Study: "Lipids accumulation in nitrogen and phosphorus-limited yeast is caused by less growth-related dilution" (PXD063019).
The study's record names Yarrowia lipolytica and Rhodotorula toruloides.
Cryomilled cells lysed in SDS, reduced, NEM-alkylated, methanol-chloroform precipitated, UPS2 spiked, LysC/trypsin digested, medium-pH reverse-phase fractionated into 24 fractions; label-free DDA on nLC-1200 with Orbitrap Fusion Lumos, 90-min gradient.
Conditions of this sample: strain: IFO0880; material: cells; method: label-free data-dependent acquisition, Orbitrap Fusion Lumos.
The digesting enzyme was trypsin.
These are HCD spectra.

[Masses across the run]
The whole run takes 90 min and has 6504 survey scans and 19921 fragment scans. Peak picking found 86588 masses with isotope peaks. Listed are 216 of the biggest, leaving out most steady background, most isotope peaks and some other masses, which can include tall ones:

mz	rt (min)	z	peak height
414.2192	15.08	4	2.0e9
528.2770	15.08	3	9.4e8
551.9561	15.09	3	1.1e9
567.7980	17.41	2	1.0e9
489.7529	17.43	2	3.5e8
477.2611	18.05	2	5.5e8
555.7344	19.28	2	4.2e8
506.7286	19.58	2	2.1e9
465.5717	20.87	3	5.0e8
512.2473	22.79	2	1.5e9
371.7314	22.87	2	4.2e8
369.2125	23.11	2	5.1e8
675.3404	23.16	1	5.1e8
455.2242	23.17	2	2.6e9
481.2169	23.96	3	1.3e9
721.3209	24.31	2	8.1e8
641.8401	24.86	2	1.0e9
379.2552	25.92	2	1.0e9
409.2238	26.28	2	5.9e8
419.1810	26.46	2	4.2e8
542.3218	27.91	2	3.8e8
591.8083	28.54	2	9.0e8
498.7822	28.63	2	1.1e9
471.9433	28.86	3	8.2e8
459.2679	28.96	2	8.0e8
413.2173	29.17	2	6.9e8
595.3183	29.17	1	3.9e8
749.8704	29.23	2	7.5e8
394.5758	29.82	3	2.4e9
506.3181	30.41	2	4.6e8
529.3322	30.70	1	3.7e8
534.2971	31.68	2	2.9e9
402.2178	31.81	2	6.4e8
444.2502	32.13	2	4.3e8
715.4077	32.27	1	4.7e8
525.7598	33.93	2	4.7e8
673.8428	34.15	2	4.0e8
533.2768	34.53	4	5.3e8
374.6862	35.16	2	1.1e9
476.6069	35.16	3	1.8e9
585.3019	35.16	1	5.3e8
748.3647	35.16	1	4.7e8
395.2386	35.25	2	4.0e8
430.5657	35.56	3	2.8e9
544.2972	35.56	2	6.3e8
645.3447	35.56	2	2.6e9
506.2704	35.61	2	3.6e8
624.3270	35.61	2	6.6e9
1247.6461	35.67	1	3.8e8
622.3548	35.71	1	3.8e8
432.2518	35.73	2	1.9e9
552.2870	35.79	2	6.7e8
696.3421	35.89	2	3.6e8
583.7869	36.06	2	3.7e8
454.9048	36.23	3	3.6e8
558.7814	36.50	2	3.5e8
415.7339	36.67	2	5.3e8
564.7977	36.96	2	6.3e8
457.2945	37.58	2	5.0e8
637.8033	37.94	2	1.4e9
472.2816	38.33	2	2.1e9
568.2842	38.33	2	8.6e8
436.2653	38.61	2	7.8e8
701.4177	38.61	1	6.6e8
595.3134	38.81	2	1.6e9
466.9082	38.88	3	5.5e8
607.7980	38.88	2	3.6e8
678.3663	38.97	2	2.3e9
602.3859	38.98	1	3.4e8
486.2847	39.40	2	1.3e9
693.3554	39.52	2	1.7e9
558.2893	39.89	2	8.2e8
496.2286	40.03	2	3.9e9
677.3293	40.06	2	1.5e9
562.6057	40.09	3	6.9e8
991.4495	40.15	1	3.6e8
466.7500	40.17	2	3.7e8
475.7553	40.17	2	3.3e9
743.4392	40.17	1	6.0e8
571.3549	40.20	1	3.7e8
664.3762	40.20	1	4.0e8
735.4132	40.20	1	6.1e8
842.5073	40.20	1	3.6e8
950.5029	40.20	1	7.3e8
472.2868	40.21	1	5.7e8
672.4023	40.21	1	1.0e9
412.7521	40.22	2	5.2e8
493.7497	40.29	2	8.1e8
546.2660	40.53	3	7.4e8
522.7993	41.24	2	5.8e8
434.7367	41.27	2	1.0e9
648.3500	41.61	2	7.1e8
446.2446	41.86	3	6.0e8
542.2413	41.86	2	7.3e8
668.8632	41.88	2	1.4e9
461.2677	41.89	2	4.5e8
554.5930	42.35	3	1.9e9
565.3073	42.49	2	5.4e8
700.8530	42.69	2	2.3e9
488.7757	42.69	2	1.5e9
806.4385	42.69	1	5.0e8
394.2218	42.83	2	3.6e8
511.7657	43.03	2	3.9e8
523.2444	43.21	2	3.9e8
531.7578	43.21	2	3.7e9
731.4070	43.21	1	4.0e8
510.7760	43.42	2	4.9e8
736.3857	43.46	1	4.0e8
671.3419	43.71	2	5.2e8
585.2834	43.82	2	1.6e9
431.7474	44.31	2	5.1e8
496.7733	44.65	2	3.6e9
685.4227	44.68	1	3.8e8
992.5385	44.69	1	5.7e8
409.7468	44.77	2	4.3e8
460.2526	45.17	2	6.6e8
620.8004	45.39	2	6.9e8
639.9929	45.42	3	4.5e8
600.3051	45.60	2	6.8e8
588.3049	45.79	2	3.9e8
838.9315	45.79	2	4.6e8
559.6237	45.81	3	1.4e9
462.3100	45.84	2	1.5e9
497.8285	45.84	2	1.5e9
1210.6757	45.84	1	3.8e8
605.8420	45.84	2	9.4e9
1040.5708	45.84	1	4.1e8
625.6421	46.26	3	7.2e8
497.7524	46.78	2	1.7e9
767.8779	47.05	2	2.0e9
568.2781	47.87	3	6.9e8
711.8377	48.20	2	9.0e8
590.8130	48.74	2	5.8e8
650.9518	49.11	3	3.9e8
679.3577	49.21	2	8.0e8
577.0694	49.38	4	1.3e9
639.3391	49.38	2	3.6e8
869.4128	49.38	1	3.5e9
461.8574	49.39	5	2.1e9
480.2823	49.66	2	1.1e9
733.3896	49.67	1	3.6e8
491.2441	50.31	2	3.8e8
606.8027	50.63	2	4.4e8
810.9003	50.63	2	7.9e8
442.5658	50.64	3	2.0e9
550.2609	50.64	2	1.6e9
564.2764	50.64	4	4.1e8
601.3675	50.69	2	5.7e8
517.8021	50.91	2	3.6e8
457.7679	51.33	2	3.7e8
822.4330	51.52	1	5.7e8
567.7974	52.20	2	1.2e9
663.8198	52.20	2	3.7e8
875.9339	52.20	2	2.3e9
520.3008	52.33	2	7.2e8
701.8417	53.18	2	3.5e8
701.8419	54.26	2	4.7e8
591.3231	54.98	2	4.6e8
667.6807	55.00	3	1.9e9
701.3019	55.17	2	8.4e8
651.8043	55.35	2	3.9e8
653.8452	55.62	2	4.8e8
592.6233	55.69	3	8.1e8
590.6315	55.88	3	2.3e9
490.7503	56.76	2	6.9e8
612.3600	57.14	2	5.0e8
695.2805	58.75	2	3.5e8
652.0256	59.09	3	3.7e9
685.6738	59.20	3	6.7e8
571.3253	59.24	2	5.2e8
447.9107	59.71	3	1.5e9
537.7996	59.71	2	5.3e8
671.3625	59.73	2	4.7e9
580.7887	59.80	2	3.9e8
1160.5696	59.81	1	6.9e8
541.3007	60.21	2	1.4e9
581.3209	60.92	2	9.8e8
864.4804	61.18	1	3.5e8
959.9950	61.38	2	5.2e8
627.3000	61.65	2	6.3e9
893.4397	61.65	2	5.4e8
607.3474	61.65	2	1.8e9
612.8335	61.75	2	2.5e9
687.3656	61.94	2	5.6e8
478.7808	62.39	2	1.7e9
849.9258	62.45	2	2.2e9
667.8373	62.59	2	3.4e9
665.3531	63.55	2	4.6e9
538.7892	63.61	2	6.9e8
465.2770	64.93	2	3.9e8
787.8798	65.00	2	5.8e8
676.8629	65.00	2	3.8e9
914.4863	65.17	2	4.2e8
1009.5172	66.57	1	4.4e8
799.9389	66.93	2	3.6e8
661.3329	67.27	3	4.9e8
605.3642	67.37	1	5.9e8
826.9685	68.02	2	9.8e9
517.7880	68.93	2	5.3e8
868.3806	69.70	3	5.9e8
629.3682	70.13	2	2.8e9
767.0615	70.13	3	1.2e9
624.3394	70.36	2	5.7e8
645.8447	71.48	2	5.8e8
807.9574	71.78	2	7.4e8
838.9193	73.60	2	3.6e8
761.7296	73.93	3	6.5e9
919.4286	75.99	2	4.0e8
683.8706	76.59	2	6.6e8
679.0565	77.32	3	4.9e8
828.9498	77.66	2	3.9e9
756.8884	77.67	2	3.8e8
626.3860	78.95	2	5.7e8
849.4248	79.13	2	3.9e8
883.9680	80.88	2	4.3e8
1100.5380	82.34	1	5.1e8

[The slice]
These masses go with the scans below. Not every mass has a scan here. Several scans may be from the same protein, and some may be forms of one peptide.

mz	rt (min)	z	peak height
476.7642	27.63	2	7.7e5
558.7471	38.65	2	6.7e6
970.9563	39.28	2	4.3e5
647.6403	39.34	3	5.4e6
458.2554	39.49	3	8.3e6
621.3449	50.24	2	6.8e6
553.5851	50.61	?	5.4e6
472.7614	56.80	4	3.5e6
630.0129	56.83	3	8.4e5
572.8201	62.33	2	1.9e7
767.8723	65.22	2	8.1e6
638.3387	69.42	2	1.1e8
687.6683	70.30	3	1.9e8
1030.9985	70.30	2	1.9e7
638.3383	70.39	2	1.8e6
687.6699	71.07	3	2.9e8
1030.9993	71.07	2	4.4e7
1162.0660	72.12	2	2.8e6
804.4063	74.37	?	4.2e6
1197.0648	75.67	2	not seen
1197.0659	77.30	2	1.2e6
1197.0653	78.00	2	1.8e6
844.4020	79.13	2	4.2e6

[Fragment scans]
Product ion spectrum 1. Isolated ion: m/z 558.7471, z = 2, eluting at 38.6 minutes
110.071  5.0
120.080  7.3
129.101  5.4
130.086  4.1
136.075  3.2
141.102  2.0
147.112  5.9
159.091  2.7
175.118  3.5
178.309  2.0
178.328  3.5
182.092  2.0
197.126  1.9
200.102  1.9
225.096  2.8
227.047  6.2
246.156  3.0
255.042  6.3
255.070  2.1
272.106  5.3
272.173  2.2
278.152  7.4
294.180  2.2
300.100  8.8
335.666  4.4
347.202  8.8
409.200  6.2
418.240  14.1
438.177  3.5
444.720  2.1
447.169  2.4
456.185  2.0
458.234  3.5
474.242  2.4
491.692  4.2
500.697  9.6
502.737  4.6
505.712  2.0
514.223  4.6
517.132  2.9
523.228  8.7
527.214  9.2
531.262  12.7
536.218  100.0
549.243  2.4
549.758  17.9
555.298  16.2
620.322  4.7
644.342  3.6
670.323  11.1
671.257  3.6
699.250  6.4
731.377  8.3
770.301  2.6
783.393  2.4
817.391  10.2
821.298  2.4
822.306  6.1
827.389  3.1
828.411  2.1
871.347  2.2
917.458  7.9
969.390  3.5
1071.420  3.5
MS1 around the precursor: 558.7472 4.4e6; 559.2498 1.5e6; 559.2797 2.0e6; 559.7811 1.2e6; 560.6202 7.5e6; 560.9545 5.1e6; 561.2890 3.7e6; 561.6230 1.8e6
Leading candidate: C[Nethylmaleimide]AFDHATRA
Reliability: 0.99
Matched peaks: 555.30 [y5+]; 418.24 [y4+]; 670.32 [y6+]; 817.39 [y7+]; 347.20 [y3+]; 300.10 [b2+]; 278.15 [y5++]; 120.08 [imm F]; 699.25 [b5+]; 409.20 [y7++]; 272.11 [a2+]; 110.07 [imm H]; 514.22 [b8++]; 335.67 [y6++]; 671.26 [a5+]; 246.16 [y2+]; 447.17 [b3+]; 444.72 [y8++]; 505.71 [b8-NH3++]

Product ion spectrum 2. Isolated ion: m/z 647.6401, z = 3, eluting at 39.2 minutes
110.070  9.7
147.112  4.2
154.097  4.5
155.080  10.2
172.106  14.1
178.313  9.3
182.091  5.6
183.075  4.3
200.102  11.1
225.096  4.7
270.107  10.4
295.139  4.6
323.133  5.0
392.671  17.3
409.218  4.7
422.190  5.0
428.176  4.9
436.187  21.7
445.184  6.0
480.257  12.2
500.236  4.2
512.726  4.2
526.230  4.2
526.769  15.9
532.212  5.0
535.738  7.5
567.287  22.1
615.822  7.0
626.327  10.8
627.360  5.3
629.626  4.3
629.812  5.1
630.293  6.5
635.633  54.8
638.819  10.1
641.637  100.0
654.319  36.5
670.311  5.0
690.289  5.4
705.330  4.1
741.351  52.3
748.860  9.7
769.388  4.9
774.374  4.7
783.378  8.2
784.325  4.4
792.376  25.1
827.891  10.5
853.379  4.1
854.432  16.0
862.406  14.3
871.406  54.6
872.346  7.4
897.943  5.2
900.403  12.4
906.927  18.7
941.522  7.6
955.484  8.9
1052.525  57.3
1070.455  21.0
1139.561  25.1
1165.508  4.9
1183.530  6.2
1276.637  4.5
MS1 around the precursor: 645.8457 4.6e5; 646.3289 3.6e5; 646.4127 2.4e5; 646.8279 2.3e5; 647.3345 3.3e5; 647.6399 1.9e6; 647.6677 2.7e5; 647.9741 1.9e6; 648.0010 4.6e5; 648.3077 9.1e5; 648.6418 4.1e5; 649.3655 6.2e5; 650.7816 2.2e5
Leading candidate: QASASGYHSPTLSSSASFR
Reliability: 0.99
Matched peaks: 641.64 [precursor-H2O+++]; 1052.53 [y10+]; 871.41 [y17++]; 741.35 [y7+]; 654.32 [y6+]; 1139.56 [y11+]; 792.38 [y15++]; 567.29 [y5+]; 436.19 [b9-H2O++]; 1070.46 [b11-NH3+]; 906.93 [y18++]; 392.67 [b8-H2O++]; 854.43 [y8+]; 526.77 [y10++]; 862.41 [y17-H2O++]; 172.11 [a2+]; 480.26 [y4+]; 200.10 [b2+]; 827.89 [y16++]; 270.11 [b3-NH3+]; 638.82 [y12++]; 110.07 [imm H]; 748.86 [y14++]; 955.48 [y9+]; 783.38 [y15-H2O++]; 872.35 [b9-NH3+]; 630.29 [y12-NH3++]; 1183.53 [b12-NH3+]; 445.18 [internal SGYH]; 182.09 [b2-H2O+]; 629.81 [y12-H2O++]; 428.18 [b5-NH3+]; 225.10 [internal HS]; 409.22 [y3+]; 1276.64 [y12+]; 784.33 [b8-H2O+]; 183.08 [b2-NH3+]

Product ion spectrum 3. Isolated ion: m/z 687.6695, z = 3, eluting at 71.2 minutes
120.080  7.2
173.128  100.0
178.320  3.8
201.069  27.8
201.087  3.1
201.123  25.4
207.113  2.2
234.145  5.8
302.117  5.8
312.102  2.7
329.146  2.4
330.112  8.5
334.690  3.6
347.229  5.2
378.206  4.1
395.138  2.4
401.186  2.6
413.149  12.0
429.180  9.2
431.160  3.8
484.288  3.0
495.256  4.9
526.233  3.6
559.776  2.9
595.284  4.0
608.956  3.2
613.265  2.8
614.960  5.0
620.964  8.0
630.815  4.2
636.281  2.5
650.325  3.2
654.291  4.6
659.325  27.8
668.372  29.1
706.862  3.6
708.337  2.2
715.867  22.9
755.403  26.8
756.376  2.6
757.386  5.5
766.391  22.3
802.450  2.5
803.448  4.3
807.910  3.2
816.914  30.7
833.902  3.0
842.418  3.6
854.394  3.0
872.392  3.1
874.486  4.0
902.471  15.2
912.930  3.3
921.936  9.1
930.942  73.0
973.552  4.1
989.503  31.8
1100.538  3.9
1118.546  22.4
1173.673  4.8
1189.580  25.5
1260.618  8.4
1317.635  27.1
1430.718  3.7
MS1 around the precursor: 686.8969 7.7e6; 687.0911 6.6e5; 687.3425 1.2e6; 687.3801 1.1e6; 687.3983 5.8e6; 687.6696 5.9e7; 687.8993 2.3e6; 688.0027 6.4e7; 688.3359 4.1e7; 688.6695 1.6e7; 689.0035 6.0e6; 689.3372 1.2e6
Leading candidate: SLC[Nethylmaleimide]TTLGAAESFSPSHLSK
Reliability: 0.99
Matched peaks: 173.13 [a2+]; 930.94 [y17++]; 989.50 [y9+]; 816.91 [y16++]; 668.37 [y6+]; 659.33 [y13++]; 1317.64 [y13+]; 755.40 [y7+]; 1189.58 [y11+]; 201.12 [b2+]; 715.87 [y14++]; 1118.55 [y10+]; 766.39 [y15++]; 902.47 [y8+]; 413.15 [internal C[Nethylmaleimide]TT-H2O]; 429.18 [b3+]; 921.94 [y17-H2O++]; 330.11 [internal C[Nethylmaleimide]T]; 1260.62 [y12+]; 620.96 [y17+++]; 120.08 [imm F]; 302.12 [internal C[Nethylmaleimide]T-CO]; 234.15 [y2+]; 757.39 [y15-H2O++]; 347.23 [y3+]; 495.26 [y9++]; 630.82 [y12++]; 378.21 [y7++]; 1100.54 [y10-H2O+]; 431.16 [internal C[Nethylmaleimide]TT]; 1430.72 [y14+]; 334.69 [y6++]; 706.86 [y14-H2O++]; 650.33 [y13-H2O++]; 807.91 [y16-H2O++]; 201.09 [internal AE]; 484.29 [y4+]; 559.78 [y10++]; 613.27 [b5-H2O+]; 312.10 [internal C[Nethylmaleimide]T-H2O]; 401.19 [a3+]; 329.15 [internal GAAE]

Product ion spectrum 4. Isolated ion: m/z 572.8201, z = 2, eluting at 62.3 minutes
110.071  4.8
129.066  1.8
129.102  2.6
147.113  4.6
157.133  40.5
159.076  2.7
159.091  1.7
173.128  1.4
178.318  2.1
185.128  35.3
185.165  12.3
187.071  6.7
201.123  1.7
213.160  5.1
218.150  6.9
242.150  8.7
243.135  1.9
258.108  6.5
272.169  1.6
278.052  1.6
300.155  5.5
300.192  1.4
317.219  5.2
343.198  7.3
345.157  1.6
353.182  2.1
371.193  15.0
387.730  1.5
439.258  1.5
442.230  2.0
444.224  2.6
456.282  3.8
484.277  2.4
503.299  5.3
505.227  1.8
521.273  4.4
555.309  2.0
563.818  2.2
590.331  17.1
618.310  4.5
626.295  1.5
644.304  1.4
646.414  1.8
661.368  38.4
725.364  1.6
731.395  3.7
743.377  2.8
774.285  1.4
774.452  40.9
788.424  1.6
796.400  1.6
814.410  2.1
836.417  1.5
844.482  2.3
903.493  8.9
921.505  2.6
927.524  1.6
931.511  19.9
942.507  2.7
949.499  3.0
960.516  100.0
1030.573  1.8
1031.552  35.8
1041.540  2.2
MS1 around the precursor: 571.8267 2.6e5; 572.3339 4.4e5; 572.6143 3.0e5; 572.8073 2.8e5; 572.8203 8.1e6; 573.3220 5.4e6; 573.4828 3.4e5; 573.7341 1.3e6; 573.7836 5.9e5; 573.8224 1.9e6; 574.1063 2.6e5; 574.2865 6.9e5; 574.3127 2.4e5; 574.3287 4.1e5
Leading candidate: LAGELASWVAK
Reliability: 0.99
Matched peaks: 960.52 [y9+]; 774.45 [y7+]; 157.13 [a2+]; 661.37 [y6+]; 1031.55 [y10+]; 185.13 [b2+]; 590.33 [y5+]; 371.19 [b4+]; 903.49 [y8+]; 242.15 [b3+]; 343.20 [a4+]; 218.15 [y2+]; 187.07 [internal GE]; 258.11 [internal AGE]; 300.16 [internal GEL]; 503.30 [y4+]; 317.22 [y3+]; 147.11 [y1+]; 456.28 [a5+]; 159.08 [internal AS]; 942.51 [y9-H2O+]; 129.10 [y1-H2O+]; 444.22 [internal ASWV]; 484.28 [b5+]; 563.82 [precursor-H2O++]; 353.18 [b4-H2O+]; 555.31 [b6+]; 243.14 [internal EL]; 129.07 [internal AG]; 201.12 [y2-NH3+]; 159.09 [imm W]; 345.16 [internal ASW]; 387.73 [y7++]; 300.19 [y3-NH3+]

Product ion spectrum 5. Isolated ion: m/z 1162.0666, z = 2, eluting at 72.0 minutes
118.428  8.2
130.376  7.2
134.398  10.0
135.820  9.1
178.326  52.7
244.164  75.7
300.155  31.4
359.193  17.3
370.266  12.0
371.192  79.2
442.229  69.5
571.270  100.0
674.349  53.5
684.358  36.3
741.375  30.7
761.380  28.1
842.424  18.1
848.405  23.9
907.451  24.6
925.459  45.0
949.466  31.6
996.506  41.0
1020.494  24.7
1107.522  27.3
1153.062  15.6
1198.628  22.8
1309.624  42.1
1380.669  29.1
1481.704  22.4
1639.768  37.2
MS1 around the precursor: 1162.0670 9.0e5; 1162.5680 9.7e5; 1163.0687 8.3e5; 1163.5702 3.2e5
Leading candidate: [Acetyl]-SVAAAELGTTATTSATSSPAFDPK
Reliability: 0.99
Matched peaks: 571.27 [b6+]; 371.19 [b4+]; 244.16 [y2+]; 442.23 [b5+]; 674.35 [y6+]; 925.46 [b10-H2O+]; 1309.62 [y13+]; 996.51 [b11-H2O+]; 1639.77 [y17+]; 684.36 [b7+]; 949.47 [y9+]; 300.16 [b3+]; 741.38 [b8+]; 1380.67 [y14+]; 761.38 [y7+]; 1107.52 [y11+]; 1020.49 [y10+]; 848.41 [y8+]; 1481.70 [y15+]; 842.42 [b9+]; 359.19 [y3+]; 1153.06 [precursor-H2O++]

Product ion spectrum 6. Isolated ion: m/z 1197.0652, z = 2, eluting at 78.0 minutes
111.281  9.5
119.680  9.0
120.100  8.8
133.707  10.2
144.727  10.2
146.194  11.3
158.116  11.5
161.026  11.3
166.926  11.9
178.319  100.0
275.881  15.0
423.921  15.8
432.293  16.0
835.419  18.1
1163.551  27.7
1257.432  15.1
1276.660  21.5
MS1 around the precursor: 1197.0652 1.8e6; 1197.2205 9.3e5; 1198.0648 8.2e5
Leading candidate: LMELADSDNQLAQEGAFNALDK
Reliability: 0.60
Matched peaks: 1163.55 [y11+]; 1276.66 [y12+]; 835.42 [y8+]

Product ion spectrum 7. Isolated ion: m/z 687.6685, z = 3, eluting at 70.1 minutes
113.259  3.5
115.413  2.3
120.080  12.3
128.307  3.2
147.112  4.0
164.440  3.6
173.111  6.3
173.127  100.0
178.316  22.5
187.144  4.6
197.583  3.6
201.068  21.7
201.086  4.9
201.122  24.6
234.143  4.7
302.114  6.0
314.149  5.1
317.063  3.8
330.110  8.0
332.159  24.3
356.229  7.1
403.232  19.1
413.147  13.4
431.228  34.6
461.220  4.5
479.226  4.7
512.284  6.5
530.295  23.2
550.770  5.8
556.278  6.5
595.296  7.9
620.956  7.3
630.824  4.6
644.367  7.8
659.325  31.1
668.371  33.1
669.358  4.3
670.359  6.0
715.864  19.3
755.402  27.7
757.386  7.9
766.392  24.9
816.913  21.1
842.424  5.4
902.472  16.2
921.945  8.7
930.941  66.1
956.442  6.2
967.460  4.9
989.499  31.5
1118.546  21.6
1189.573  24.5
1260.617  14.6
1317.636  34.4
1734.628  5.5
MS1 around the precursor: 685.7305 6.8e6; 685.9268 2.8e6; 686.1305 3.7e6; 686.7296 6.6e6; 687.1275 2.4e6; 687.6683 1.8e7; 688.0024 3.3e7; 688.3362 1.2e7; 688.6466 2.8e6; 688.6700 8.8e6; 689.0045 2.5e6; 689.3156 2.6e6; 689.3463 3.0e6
Same precursor as scan 3. Recurring here: scan 3's y11+, y12+, y13+, y13++, y14++, y15++, y16++ and y17++.
Leading candidate: SLC[Nethylmaleimide]TTLGAAESFSPSHLSK
Reliability: 0.99
Matched peaks: 173.13 [a2+]; 930.94 [y17++]; 1317.64 [y13+]; 668.37 [y6+]; 989.50 [y9+]; 659.33 [y13++]; 755.40 [y7+]; 766.39 [y15++]; 201.12 [b2+]; 1189.57 [y11+]; 332.16 [internal FSP]; 1118.55 [y10+]; 816.91 [y16++]; 715.86 [y14++]; 902.47 [y8+]; 1260.62 [y12+]; 120.08 [imm F]; 921.95 [y17-H2O++]; 330.11 [internal C[Nethylmaleimide]T]; 595.30 [y11++]; 757.39 [y15-H2O++]; 302.11 [internal C[Nethylmaleimide]T-CO]; 550.77 [y10-H2O++]; 314.15 [internal FSP-H2O]; 201.09 [internal AE]; 234.14 [y2+]; 147.11 [y1+]

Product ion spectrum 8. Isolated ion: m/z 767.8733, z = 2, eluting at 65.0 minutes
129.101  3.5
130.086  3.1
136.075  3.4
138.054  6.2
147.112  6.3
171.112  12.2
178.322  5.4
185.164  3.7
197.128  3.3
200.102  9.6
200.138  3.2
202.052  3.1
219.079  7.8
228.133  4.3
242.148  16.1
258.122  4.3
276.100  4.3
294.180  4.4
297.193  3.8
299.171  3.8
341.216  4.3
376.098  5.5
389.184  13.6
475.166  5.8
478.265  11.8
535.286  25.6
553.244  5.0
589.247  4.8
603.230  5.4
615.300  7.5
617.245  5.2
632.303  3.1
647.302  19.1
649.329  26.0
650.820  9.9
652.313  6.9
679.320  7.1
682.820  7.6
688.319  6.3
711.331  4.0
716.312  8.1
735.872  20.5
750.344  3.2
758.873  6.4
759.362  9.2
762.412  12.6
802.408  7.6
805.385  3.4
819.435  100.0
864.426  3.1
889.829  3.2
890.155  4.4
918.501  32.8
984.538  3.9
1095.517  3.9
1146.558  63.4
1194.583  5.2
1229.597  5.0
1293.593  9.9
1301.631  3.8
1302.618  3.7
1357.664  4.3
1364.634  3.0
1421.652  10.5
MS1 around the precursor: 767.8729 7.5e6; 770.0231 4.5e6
Leading candidate: LGAM[Oxidation]C[Nethylmaleimide]VGLNGPSFK
Reliability: 0.99
Matched peaks: 819.44 [y8+]; 1146.56 [y10+]; 918.50 [y9+]; 649.33 [y6+]; 535.29 [y5+]; 735.87 [precursor-CH4SO++]; 647.30 [y11++]; 242.15 [b3+]; 389.18 [b4+]; 762.41 [y7+]; 171.11 [b2+]; 478.27 [y4+]; 1421.65 [y13+]; 650.82 [y12-CH4SO++]; 1293.59 [y11+]; 759.36 [precursor-NH3++]; 716.31 [b6+]; 219.08 [internal AM[Oxidation]]; 682.82 [y12++]; 802.41 [y8-NH3+]; 615.30 [y11-CH4SO++]; 652.31 [b6-CH4SO+]; 758.87 [precursor-H2O++]; 688.32 [a6+]; 147.11 [y1+]; 475.17 [internal M[Oxidation]C[Nethylmaleimide]V]; 376.10 [internal M[Oxidation]C[Nethylmaleimide]]; 617.25 [b5+]; 553.24 [b5-CH4SO+]; 1229.60 [y11-CH4SO+]; 589.25 [a5+]; 294.18 [y2+]; 276.10 [internal GAM[Oxidation]]; 228.13 [internal LN]; 711.33 [y13++]; 129.10 [y1-H2O+]; 200.14 [internal LN-CO]; 130.09 [y1-NH3+]; 632.30 [y6-NH3+]; 1364.63 [y12+]

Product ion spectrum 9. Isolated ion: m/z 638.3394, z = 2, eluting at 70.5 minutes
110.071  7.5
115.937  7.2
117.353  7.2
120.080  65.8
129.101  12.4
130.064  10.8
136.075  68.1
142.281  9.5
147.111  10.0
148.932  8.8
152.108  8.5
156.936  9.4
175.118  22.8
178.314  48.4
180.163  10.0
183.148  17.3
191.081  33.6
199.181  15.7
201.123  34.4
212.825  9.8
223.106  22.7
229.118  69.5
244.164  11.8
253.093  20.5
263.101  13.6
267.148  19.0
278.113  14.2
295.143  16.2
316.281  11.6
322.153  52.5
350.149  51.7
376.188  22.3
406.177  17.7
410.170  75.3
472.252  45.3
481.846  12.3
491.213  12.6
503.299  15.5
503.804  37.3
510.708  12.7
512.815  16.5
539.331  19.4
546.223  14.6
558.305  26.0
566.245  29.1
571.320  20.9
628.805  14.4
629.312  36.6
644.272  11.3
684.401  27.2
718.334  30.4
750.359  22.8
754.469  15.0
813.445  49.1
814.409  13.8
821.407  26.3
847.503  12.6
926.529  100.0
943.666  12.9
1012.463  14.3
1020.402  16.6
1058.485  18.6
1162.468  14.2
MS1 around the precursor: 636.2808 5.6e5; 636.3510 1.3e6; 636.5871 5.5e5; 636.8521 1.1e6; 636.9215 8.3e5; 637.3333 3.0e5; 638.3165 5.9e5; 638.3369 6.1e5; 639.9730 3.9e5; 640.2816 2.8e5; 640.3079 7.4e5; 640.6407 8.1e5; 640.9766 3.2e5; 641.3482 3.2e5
Leading candidate: YWIEIVPNGGK
Reliability: 0.99
Matched peaks: 926.53 [y9+]; 136.08 [imm Y]; 322.15 [a2+]; 350.15 [b2+]; 813.45 [y8+]; 472.25 [y5+]; 684.40 [y7+]; 571.32 [y6+]; 129.10 [y1-H2O+]; 147.11 [y1+]

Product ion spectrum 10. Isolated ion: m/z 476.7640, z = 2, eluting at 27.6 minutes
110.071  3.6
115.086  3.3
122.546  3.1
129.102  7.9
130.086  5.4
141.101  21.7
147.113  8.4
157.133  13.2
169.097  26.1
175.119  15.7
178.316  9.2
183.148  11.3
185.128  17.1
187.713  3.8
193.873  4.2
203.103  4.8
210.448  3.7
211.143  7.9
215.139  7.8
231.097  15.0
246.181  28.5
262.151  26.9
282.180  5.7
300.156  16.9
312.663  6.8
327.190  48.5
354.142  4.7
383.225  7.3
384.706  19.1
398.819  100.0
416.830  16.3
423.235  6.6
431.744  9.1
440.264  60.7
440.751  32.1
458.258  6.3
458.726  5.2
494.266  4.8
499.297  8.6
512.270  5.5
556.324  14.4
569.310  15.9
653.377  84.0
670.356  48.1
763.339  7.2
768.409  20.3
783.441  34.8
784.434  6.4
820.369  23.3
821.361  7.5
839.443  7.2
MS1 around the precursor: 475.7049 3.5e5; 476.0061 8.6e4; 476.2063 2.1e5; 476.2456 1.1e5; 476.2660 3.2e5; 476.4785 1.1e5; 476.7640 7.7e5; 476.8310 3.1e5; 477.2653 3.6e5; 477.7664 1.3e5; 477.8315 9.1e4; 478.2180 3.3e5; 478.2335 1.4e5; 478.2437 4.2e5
Leading candidate: not identified

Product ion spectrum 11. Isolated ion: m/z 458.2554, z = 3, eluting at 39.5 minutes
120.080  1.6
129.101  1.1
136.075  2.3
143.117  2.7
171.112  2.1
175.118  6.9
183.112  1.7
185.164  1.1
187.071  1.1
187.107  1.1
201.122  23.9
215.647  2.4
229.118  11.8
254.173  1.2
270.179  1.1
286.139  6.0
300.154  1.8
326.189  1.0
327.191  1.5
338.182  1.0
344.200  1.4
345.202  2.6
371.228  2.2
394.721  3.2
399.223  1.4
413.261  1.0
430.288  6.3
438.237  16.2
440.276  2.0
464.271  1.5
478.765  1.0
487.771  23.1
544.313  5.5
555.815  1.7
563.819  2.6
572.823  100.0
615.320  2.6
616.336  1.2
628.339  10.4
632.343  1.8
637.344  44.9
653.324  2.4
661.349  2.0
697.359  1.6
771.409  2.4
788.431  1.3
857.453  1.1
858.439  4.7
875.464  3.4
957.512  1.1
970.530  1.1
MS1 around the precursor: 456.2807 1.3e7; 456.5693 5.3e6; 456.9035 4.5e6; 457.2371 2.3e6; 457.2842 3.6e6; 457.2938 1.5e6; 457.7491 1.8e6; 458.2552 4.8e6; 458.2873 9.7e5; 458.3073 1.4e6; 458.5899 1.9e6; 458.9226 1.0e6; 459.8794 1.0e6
Leading candidate: VEGLVSGVSDVRR
Reliability: 0.99
Matched peaks: 572.82 [y11++]; 637.34 [y12++]; 201.12 [a2+]; 487.77 [y9++]; 438.24 [y8++]; 229.12 [b2+]; 628.34 [y12-H2O++]; 175.12 [y1+]; 430.29 [y3+]; 286.14 [b3+]; 544.31 [y10++]; 858.44 [y8-NH3+]; 875.46 [y8+]; 394.72 [y7++]; 143.12 [internal GL-CO]; 563.82 [y11-H2O++]; 615.32 [y5-NH3+]; 771.41 [y7-NH3+]; 215.65 [y3++]; 371.23 [a4+]; 171.11 [internal GL]; 632.34 [y5+]; 300.15 [internal EGL]; 399.22 [b4+]; 788.43 [y7+]; 857.45 [y8-H2O+]; 957.51 [y9-NH3+]; 270.18 [internal GLV]; 187.07 [internal EG]; 187.11 [internal VS]; 413.26 [y3-NH3+]; 478.77 [y9-H2O++]

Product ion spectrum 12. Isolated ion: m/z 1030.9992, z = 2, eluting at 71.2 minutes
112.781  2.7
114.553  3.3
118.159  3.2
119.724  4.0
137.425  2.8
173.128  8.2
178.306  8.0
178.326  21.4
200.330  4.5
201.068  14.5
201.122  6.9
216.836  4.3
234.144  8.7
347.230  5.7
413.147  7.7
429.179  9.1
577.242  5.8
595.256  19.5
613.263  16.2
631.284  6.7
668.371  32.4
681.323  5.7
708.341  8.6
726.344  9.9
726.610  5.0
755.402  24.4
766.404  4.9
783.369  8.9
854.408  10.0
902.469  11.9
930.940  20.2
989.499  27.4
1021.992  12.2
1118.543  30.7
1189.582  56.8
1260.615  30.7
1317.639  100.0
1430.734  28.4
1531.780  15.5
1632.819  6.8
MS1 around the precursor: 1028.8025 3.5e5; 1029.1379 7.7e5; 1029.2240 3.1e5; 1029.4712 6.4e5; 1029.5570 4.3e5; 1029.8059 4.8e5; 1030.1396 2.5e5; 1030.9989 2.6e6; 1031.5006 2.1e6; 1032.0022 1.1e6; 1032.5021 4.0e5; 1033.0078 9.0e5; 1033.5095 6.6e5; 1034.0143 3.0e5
The same neutral mass as scan 7, in a different charge state. Shared peaks include scan 7's y7+, y8+, y9+, y10+, y11+, y12+, y13+ and y17++.
Leading candidate: SLC[Nethylmaleimide]TTLGAAESFSPSHLSK
Reliability: 0.99
Matched peaks: 1317.64 [y13+]; 1189.58 [y11+]; 668.37 [y6+]; 1118.54 [y10+]; 1260.62 [y12+]; 1430.73 [y14+]; 989.50 [y9+]; 755.40 [y7+]; 930.94 [y17++]; 613.26 [b5-H2O+]; 1531.78 [y15+]; 1021.99 [precursor-H2O++]; 902.47 [y8+]; 854.41 [b8-H2O+]; 726.34 [b6-H2O+]; 429.18 [b3+]; 783.37 [b7-H2O+]; 234.14 [y2+]; 173.13 [a2+]; 201.12 [b2+]; 1632.82 [y16+]; 347.23 [y3+]

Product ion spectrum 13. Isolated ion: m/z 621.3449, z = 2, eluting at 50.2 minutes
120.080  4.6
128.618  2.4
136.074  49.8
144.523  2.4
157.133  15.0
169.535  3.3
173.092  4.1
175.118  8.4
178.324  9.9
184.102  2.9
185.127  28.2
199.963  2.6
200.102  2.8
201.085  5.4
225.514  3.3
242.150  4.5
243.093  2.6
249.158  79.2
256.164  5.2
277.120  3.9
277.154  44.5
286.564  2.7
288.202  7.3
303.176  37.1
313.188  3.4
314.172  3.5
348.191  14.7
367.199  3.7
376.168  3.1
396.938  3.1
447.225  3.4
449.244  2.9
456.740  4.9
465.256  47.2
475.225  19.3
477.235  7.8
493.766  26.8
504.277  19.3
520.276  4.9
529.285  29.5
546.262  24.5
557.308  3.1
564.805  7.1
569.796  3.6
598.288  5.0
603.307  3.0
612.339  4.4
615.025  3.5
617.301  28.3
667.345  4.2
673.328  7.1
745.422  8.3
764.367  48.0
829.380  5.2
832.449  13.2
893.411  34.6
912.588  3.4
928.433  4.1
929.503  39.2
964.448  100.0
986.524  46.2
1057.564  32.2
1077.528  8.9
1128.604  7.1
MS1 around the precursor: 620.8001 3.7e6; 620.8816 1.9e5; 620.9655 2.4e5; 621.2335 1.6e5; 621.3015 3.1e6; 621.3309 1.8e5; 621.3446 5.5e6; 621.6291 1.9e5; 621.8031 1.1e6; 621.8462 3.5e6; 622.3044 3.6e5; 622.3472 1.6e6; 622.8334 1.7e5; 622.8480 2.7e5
Leading candidate: LAAGPSQLSELR
Reliability: 0.99
Matched peaks: 465.26 [y8++]; 986.52 [y9+]; 929.50 [y8+]; 1057.56 [y10+]; 529.29 [y10++]; 185.13 [b2+]; 493.77 [y9++]; 504.28 [y4+]; 157.13 [a2+]; 832.45 [y7+]; 175.12 [y1+]; 745.42 [y6+]; 288.20 [y2+]; 564.81 [y11++]; 1128.60 [y11+]; 256.16 [b3+]; 456.74 [y8-NH3++]; 520.28 [y10-H2O++]; 612.34 [precursor-H2O++]; 313.19 [b4+]; 200.10 [internal AAG]
Likely also present: YLAEFAAGDQR (2+), giving 277.15 [b2+]; 303.18 [y2+]; 348.19 [b3+]; 475.23 [y4+]; 477.24 [b4+]; 546.26 [y5+]; 617.30 [y6+]; 764.37 [y7+]; 893.41 [y8+]; 964.45 [y9+]; 1077.53 [y10+]

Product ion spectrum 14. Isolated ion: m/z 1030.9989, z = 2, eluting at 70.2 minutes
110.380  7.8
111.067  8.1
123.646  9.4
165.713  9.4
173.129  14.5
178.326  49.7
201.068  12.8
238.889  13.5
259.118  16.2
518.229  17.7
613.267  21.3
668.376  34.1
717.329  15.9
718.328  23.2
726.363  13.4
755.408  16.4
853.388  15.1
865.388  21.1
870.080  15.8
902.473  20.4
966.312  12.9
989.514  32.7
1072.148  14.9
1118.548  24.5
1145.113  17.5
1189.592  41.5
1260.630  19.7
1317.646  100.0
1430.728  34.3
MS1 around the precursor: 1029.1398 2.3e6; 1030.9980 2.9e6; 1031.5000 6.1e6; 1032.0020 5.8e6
The same neutral mass as scan 7, at another charge and at about the same time. Recurring here: scan 7's y6+, y7+, y8+, y9+, y10+, y11+, y12+ and y13+.
Leading candidate: SLC[Nethylmaleimide]TTLGAAESFSPSHLSK
Reliability: 0.99
Matched peaks: 1317.65 [y13+]; 1189.59 [y11+]; 1430.73 [y14+]; 668.38 [y6+]; 989.51 [y9+]; 1118.55 [y10+]; 613.27 [b5-H2O+]; 902.47 [y8+]; 1260.63 [y12+]; 755.41 [y7+]; 173.13 [a2+]; 726.36 [b6-H2O+]

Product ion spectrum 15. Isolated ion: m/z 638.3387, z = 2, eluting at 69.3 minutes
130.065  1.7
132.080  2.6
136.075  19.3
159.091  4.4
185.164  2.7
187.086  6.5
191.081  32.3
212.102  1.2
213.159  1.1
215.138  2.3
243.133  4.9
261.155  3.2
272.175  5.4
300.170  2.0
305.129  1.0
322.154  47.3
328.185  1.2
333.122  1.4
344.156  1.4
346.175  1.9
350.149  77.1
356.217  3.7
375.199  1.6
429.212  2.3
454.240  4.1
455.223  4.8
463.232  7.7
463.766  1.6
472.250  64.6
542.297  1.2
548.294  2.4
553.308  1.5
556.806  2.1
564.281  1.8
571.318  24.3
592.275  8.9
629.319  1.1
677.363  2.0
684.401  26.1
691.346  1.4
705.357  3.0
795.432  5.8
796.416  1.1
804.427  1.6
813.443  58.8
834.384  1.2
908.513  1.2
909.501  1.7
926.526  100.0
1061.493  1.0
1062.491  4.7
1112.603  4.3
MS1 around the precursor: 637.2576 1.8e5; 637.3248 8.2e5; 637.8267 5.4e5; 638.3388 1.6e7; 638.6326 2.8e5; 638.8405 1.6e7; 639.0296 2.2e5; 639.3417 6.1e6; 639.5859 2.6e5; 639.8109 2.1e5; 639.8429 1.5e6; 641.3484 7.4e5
The same precursor as scan 9. The peaks in common include that scan's b2+, y5+, y6+, y7+, y8+ and y9+.
Leading candidate: YWIEIVPNGGK
Reliability: 0.99
Matched peaks: 926.53 [y9+]; 350.15 [b2+]; 472.25 [y5+]; 813.44 [y8+]; 322.15 [a2+]; 684.40 [y7+]; 571.32 [y6+]; 136.08 [imm Y]; 592.28 [b4+]; 463.23 [b3+]; 795.43 [y8-H2O+]; 272.18 [internal WI-CO]; 243.13 [internal IE]; 455.22 [y5-NH3+]; 159.09 [imm W]; 1112.60 [y10+]; 356.22 [internal IEI]; 261.16 [y3+]; 705.36 [b5+]; 185.16 [internal IV-CO]; 548.29 [y10-NH3++]; 429.21 [internal WIE]; 215.14 [internal IE-CO]; 556.81 [y10++]; 300.17 [internal WI]; 677.36 [a5+]; 564.28 [a4+]; 909.50 [y9-NH3+]; 375.20 [y4+]; 463.77 [y9++]; 804.43 [b6+]; 908.51 [y9-H2O+]; 542.30 [internal WIEI]; 212.10 [internal PN]; 213.16 [internal IV]; 796.42 [y8-NH3+]

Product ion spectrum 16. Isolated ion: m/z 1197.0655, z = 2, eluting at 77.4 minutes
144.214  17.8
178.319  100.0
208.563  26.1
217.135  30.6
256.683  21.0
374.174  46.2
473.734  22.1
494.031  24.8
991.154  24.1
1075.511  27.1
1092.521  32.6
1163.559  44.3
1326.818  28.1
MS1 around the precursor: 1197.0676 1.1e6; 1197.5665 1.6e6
Leading candidate: LMELADSDNQLAQEGAFNALDK
Reliability: 0.60
Matched peaks: 374.17 [b3+]; 1163.56 [y11+]; 1092.52 [y10+]; 217.14 [a2+]; 1075.51 [y10-NH3+]

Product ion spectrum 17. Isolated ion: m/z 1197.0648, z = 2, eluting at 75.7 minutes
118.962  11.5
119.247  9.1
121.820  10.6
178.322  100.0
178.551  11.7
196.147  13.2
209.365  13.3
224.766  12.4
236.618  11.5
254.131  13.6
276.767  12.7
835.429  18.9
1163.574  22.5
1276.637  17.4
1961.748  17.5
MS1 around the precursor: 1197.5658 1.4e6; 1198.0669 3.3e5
Leading candidate: LMELADSDNQLAQEGAFNALDK
Reliability: 0.60
Matched peaks: 1163.57 [y11+]; 835.43 [y8+]; 1276.64 [y12+]

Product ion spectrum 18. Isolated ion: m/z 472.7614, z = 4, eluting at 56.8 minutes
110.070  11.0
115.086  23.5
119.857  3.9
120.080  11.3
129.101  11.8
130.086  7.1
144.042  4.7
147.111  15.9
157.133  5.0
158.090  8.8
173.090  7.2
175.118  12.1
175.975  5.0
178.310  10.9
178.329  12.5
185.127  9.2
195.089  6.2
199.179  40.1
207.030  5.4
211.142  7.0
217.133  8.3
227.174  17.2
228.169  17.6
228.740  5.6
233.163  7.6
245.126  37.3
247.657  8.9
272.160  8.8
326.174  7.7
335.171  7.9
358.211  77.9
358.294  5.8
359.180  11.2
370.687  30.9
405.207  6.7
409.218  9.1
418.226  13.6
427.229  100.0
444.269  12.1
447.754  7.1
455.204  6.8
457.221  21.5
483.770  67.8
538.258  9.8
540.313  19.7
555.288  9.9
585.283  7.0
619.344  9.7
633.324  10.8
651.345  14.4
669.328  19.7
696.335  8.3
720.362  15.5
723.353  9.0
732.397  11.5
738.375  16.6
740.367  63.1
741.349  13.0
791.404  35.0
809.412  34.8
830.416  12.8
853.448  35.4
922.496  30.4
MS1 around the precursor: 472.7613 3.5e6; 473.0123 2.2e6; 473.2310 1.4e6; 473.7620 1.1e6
Leading candidate: LTHGLESALILANHAAEK
Reliability: 0.99
Matched peaks: 427.23 [y8++]; 483.77 [y9++]; 740.37 [y7+]; 199.18 [internal LI-CO]; 853.45 [y8+]; 791.40 [b8-H2O+]; 809.41 [b8+]; 370.69 [y7++]; 922.50 [b9+]; 669.33 [y6+]; 540.31 [y10++]; 227.17 [internal LI]; 738.38 [b7+]; 147.11 [y1+]; 720.36 [b7-H2O+]; 651.35 [b6+]; 418.23 [y4+]; 129.10 [y1-H2O+]; 110.07 [imm H]; 555.29 [y5+]; 538.26 [y5-NH3+]; 619.34 [y12++]; 185.13 [internal AL]; 409.22 [b4+]; 272.16 [internal SAL]; 335.17 [y6++]; 326.17 [b6++]; 130.09 [y1-NH3+]; 405.21 [b8++]; 195.09 [internal HG]; 157.13 [internal AL-CO]

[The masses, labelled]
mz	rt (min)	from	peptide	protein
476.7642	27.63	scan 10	unassigned	-
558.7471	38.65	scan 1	C[Nethylmaleimide]AFDHATRA	Complex III subunit 7 (A0A2T0A7X4)
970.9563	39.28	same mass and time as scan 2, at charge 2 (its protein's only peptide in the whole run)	QASASGYHSPTLSSSASFR	Rho-GAP domain-containing protein (A0A0K3CJ88) (rests on one peptide)
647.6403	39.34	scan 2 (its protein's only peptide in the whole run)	QASASGYHSPTLSSSASFR	Rho-GAP domain-containing protein (A0A0K3CJ88) (rests on one peptide)
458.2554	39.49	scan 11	VEGLVSGVSDVRR	Uncharacterized protein (A0A0K3CJH1)
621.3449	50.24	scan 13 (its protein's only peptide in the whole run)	LAAGPSQLSELR	BY PROTMAP: gi|342319898|gb|EGU11843.1| Co-chaperone protein HscB mitochondrial [Rhodotorula glutinis ATCC 204091] (A0A0K3C8F0) (rests on one peptide)
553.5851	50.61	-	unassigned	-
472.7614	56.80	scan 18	LTHGLESALILANHAAEK	Adenosine kinase (A0A0K3CAI2)
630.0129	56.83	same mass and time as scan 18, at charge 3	LTHGLESALILANHAAEK	Adenosine kinase (A0A0K3CAI2)
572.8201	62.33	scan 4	LAGELASWVAK	Uncharacterized protein (A0A0K3CJH1)
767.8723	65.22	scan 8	LGAM[Oxidation]C[Nethylmaleimide]VGLNGPSFK	Adenosine kinase (A0A0K3CAI2)
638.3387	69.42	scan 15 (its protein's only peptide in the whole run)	YWIEIVPNGGK	lactoylglutathione lyase (A0A061AX78) (rests on one peptide)
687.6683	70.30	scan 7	SLC[Nethylmaleimide]TTLGAAESFSPSHLSK	Adenosine kinase (A0A0K3CAI2)
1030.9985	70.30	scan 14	SLC[Nethylmaleimide]TTLGAAESFSPSHLSK	Adenosine kinase (A0A0K3CAI2)
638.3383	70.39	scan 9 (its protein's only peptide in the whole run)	YWIEIVPNGGK	lactoylglutathione lyase (A0A061AX78) (rests on one peptide)
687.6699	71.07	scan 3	SLC[Nethylmaleimide]TTLGAAESFSPSHLSK	Adenosine kinase (A0A0K3CAI2)
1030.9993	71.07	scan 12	SLC[Nethylmaleimide]TTLGAAESFSPSHLSK	Adenosine kinase (A0A0K3CAI2)
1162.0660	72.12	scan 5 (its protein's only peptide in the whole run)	[Acetyl]-SVAAAELGTTATTSATSSPAFDPK	Uridylate kinase (A0A2T0ADU5) (rests on one peptide)
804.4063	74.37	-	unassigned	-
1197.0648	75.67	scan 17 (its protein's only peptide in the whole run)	LMELADSDNQLAQEGAFNALDK (uncertain)	Transportin-PC (A0A0K3CJP4), if the peptide is right (rests on one peptide)
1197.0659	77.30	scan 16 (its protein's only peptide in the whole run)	LMELADSDNQLAQEGAFNALDK (uncertain)	Transportin-PC (A0A0K3CJP4), if the peptide is right (rests on one peptide)
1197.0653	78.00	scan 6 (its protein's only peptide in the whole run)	LMELADSDNQLAQEGAFNALDK (uncertain)	Transportin-PC (A0A0K3CJP4), if the peptide is right (rests on one peptide)
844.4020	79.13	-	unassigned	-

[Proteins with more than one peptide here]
- Scans 3, 7, 8, 12, 14 and 18: 3 peptides of Adenosine kinase (FGENESH: predicted gene_1.17, A0A0K3CAI2). These scans cover residues 130-148, 168-185 and 330-343 of its 350 residues.
- Scans 4 and 11: 2 peptides of Uncharacterized protein (FGENESH: predicted gene_11.171, A0A0K3CJH1). These scans cover residues 353-365 and 370-380 of its 515 residues.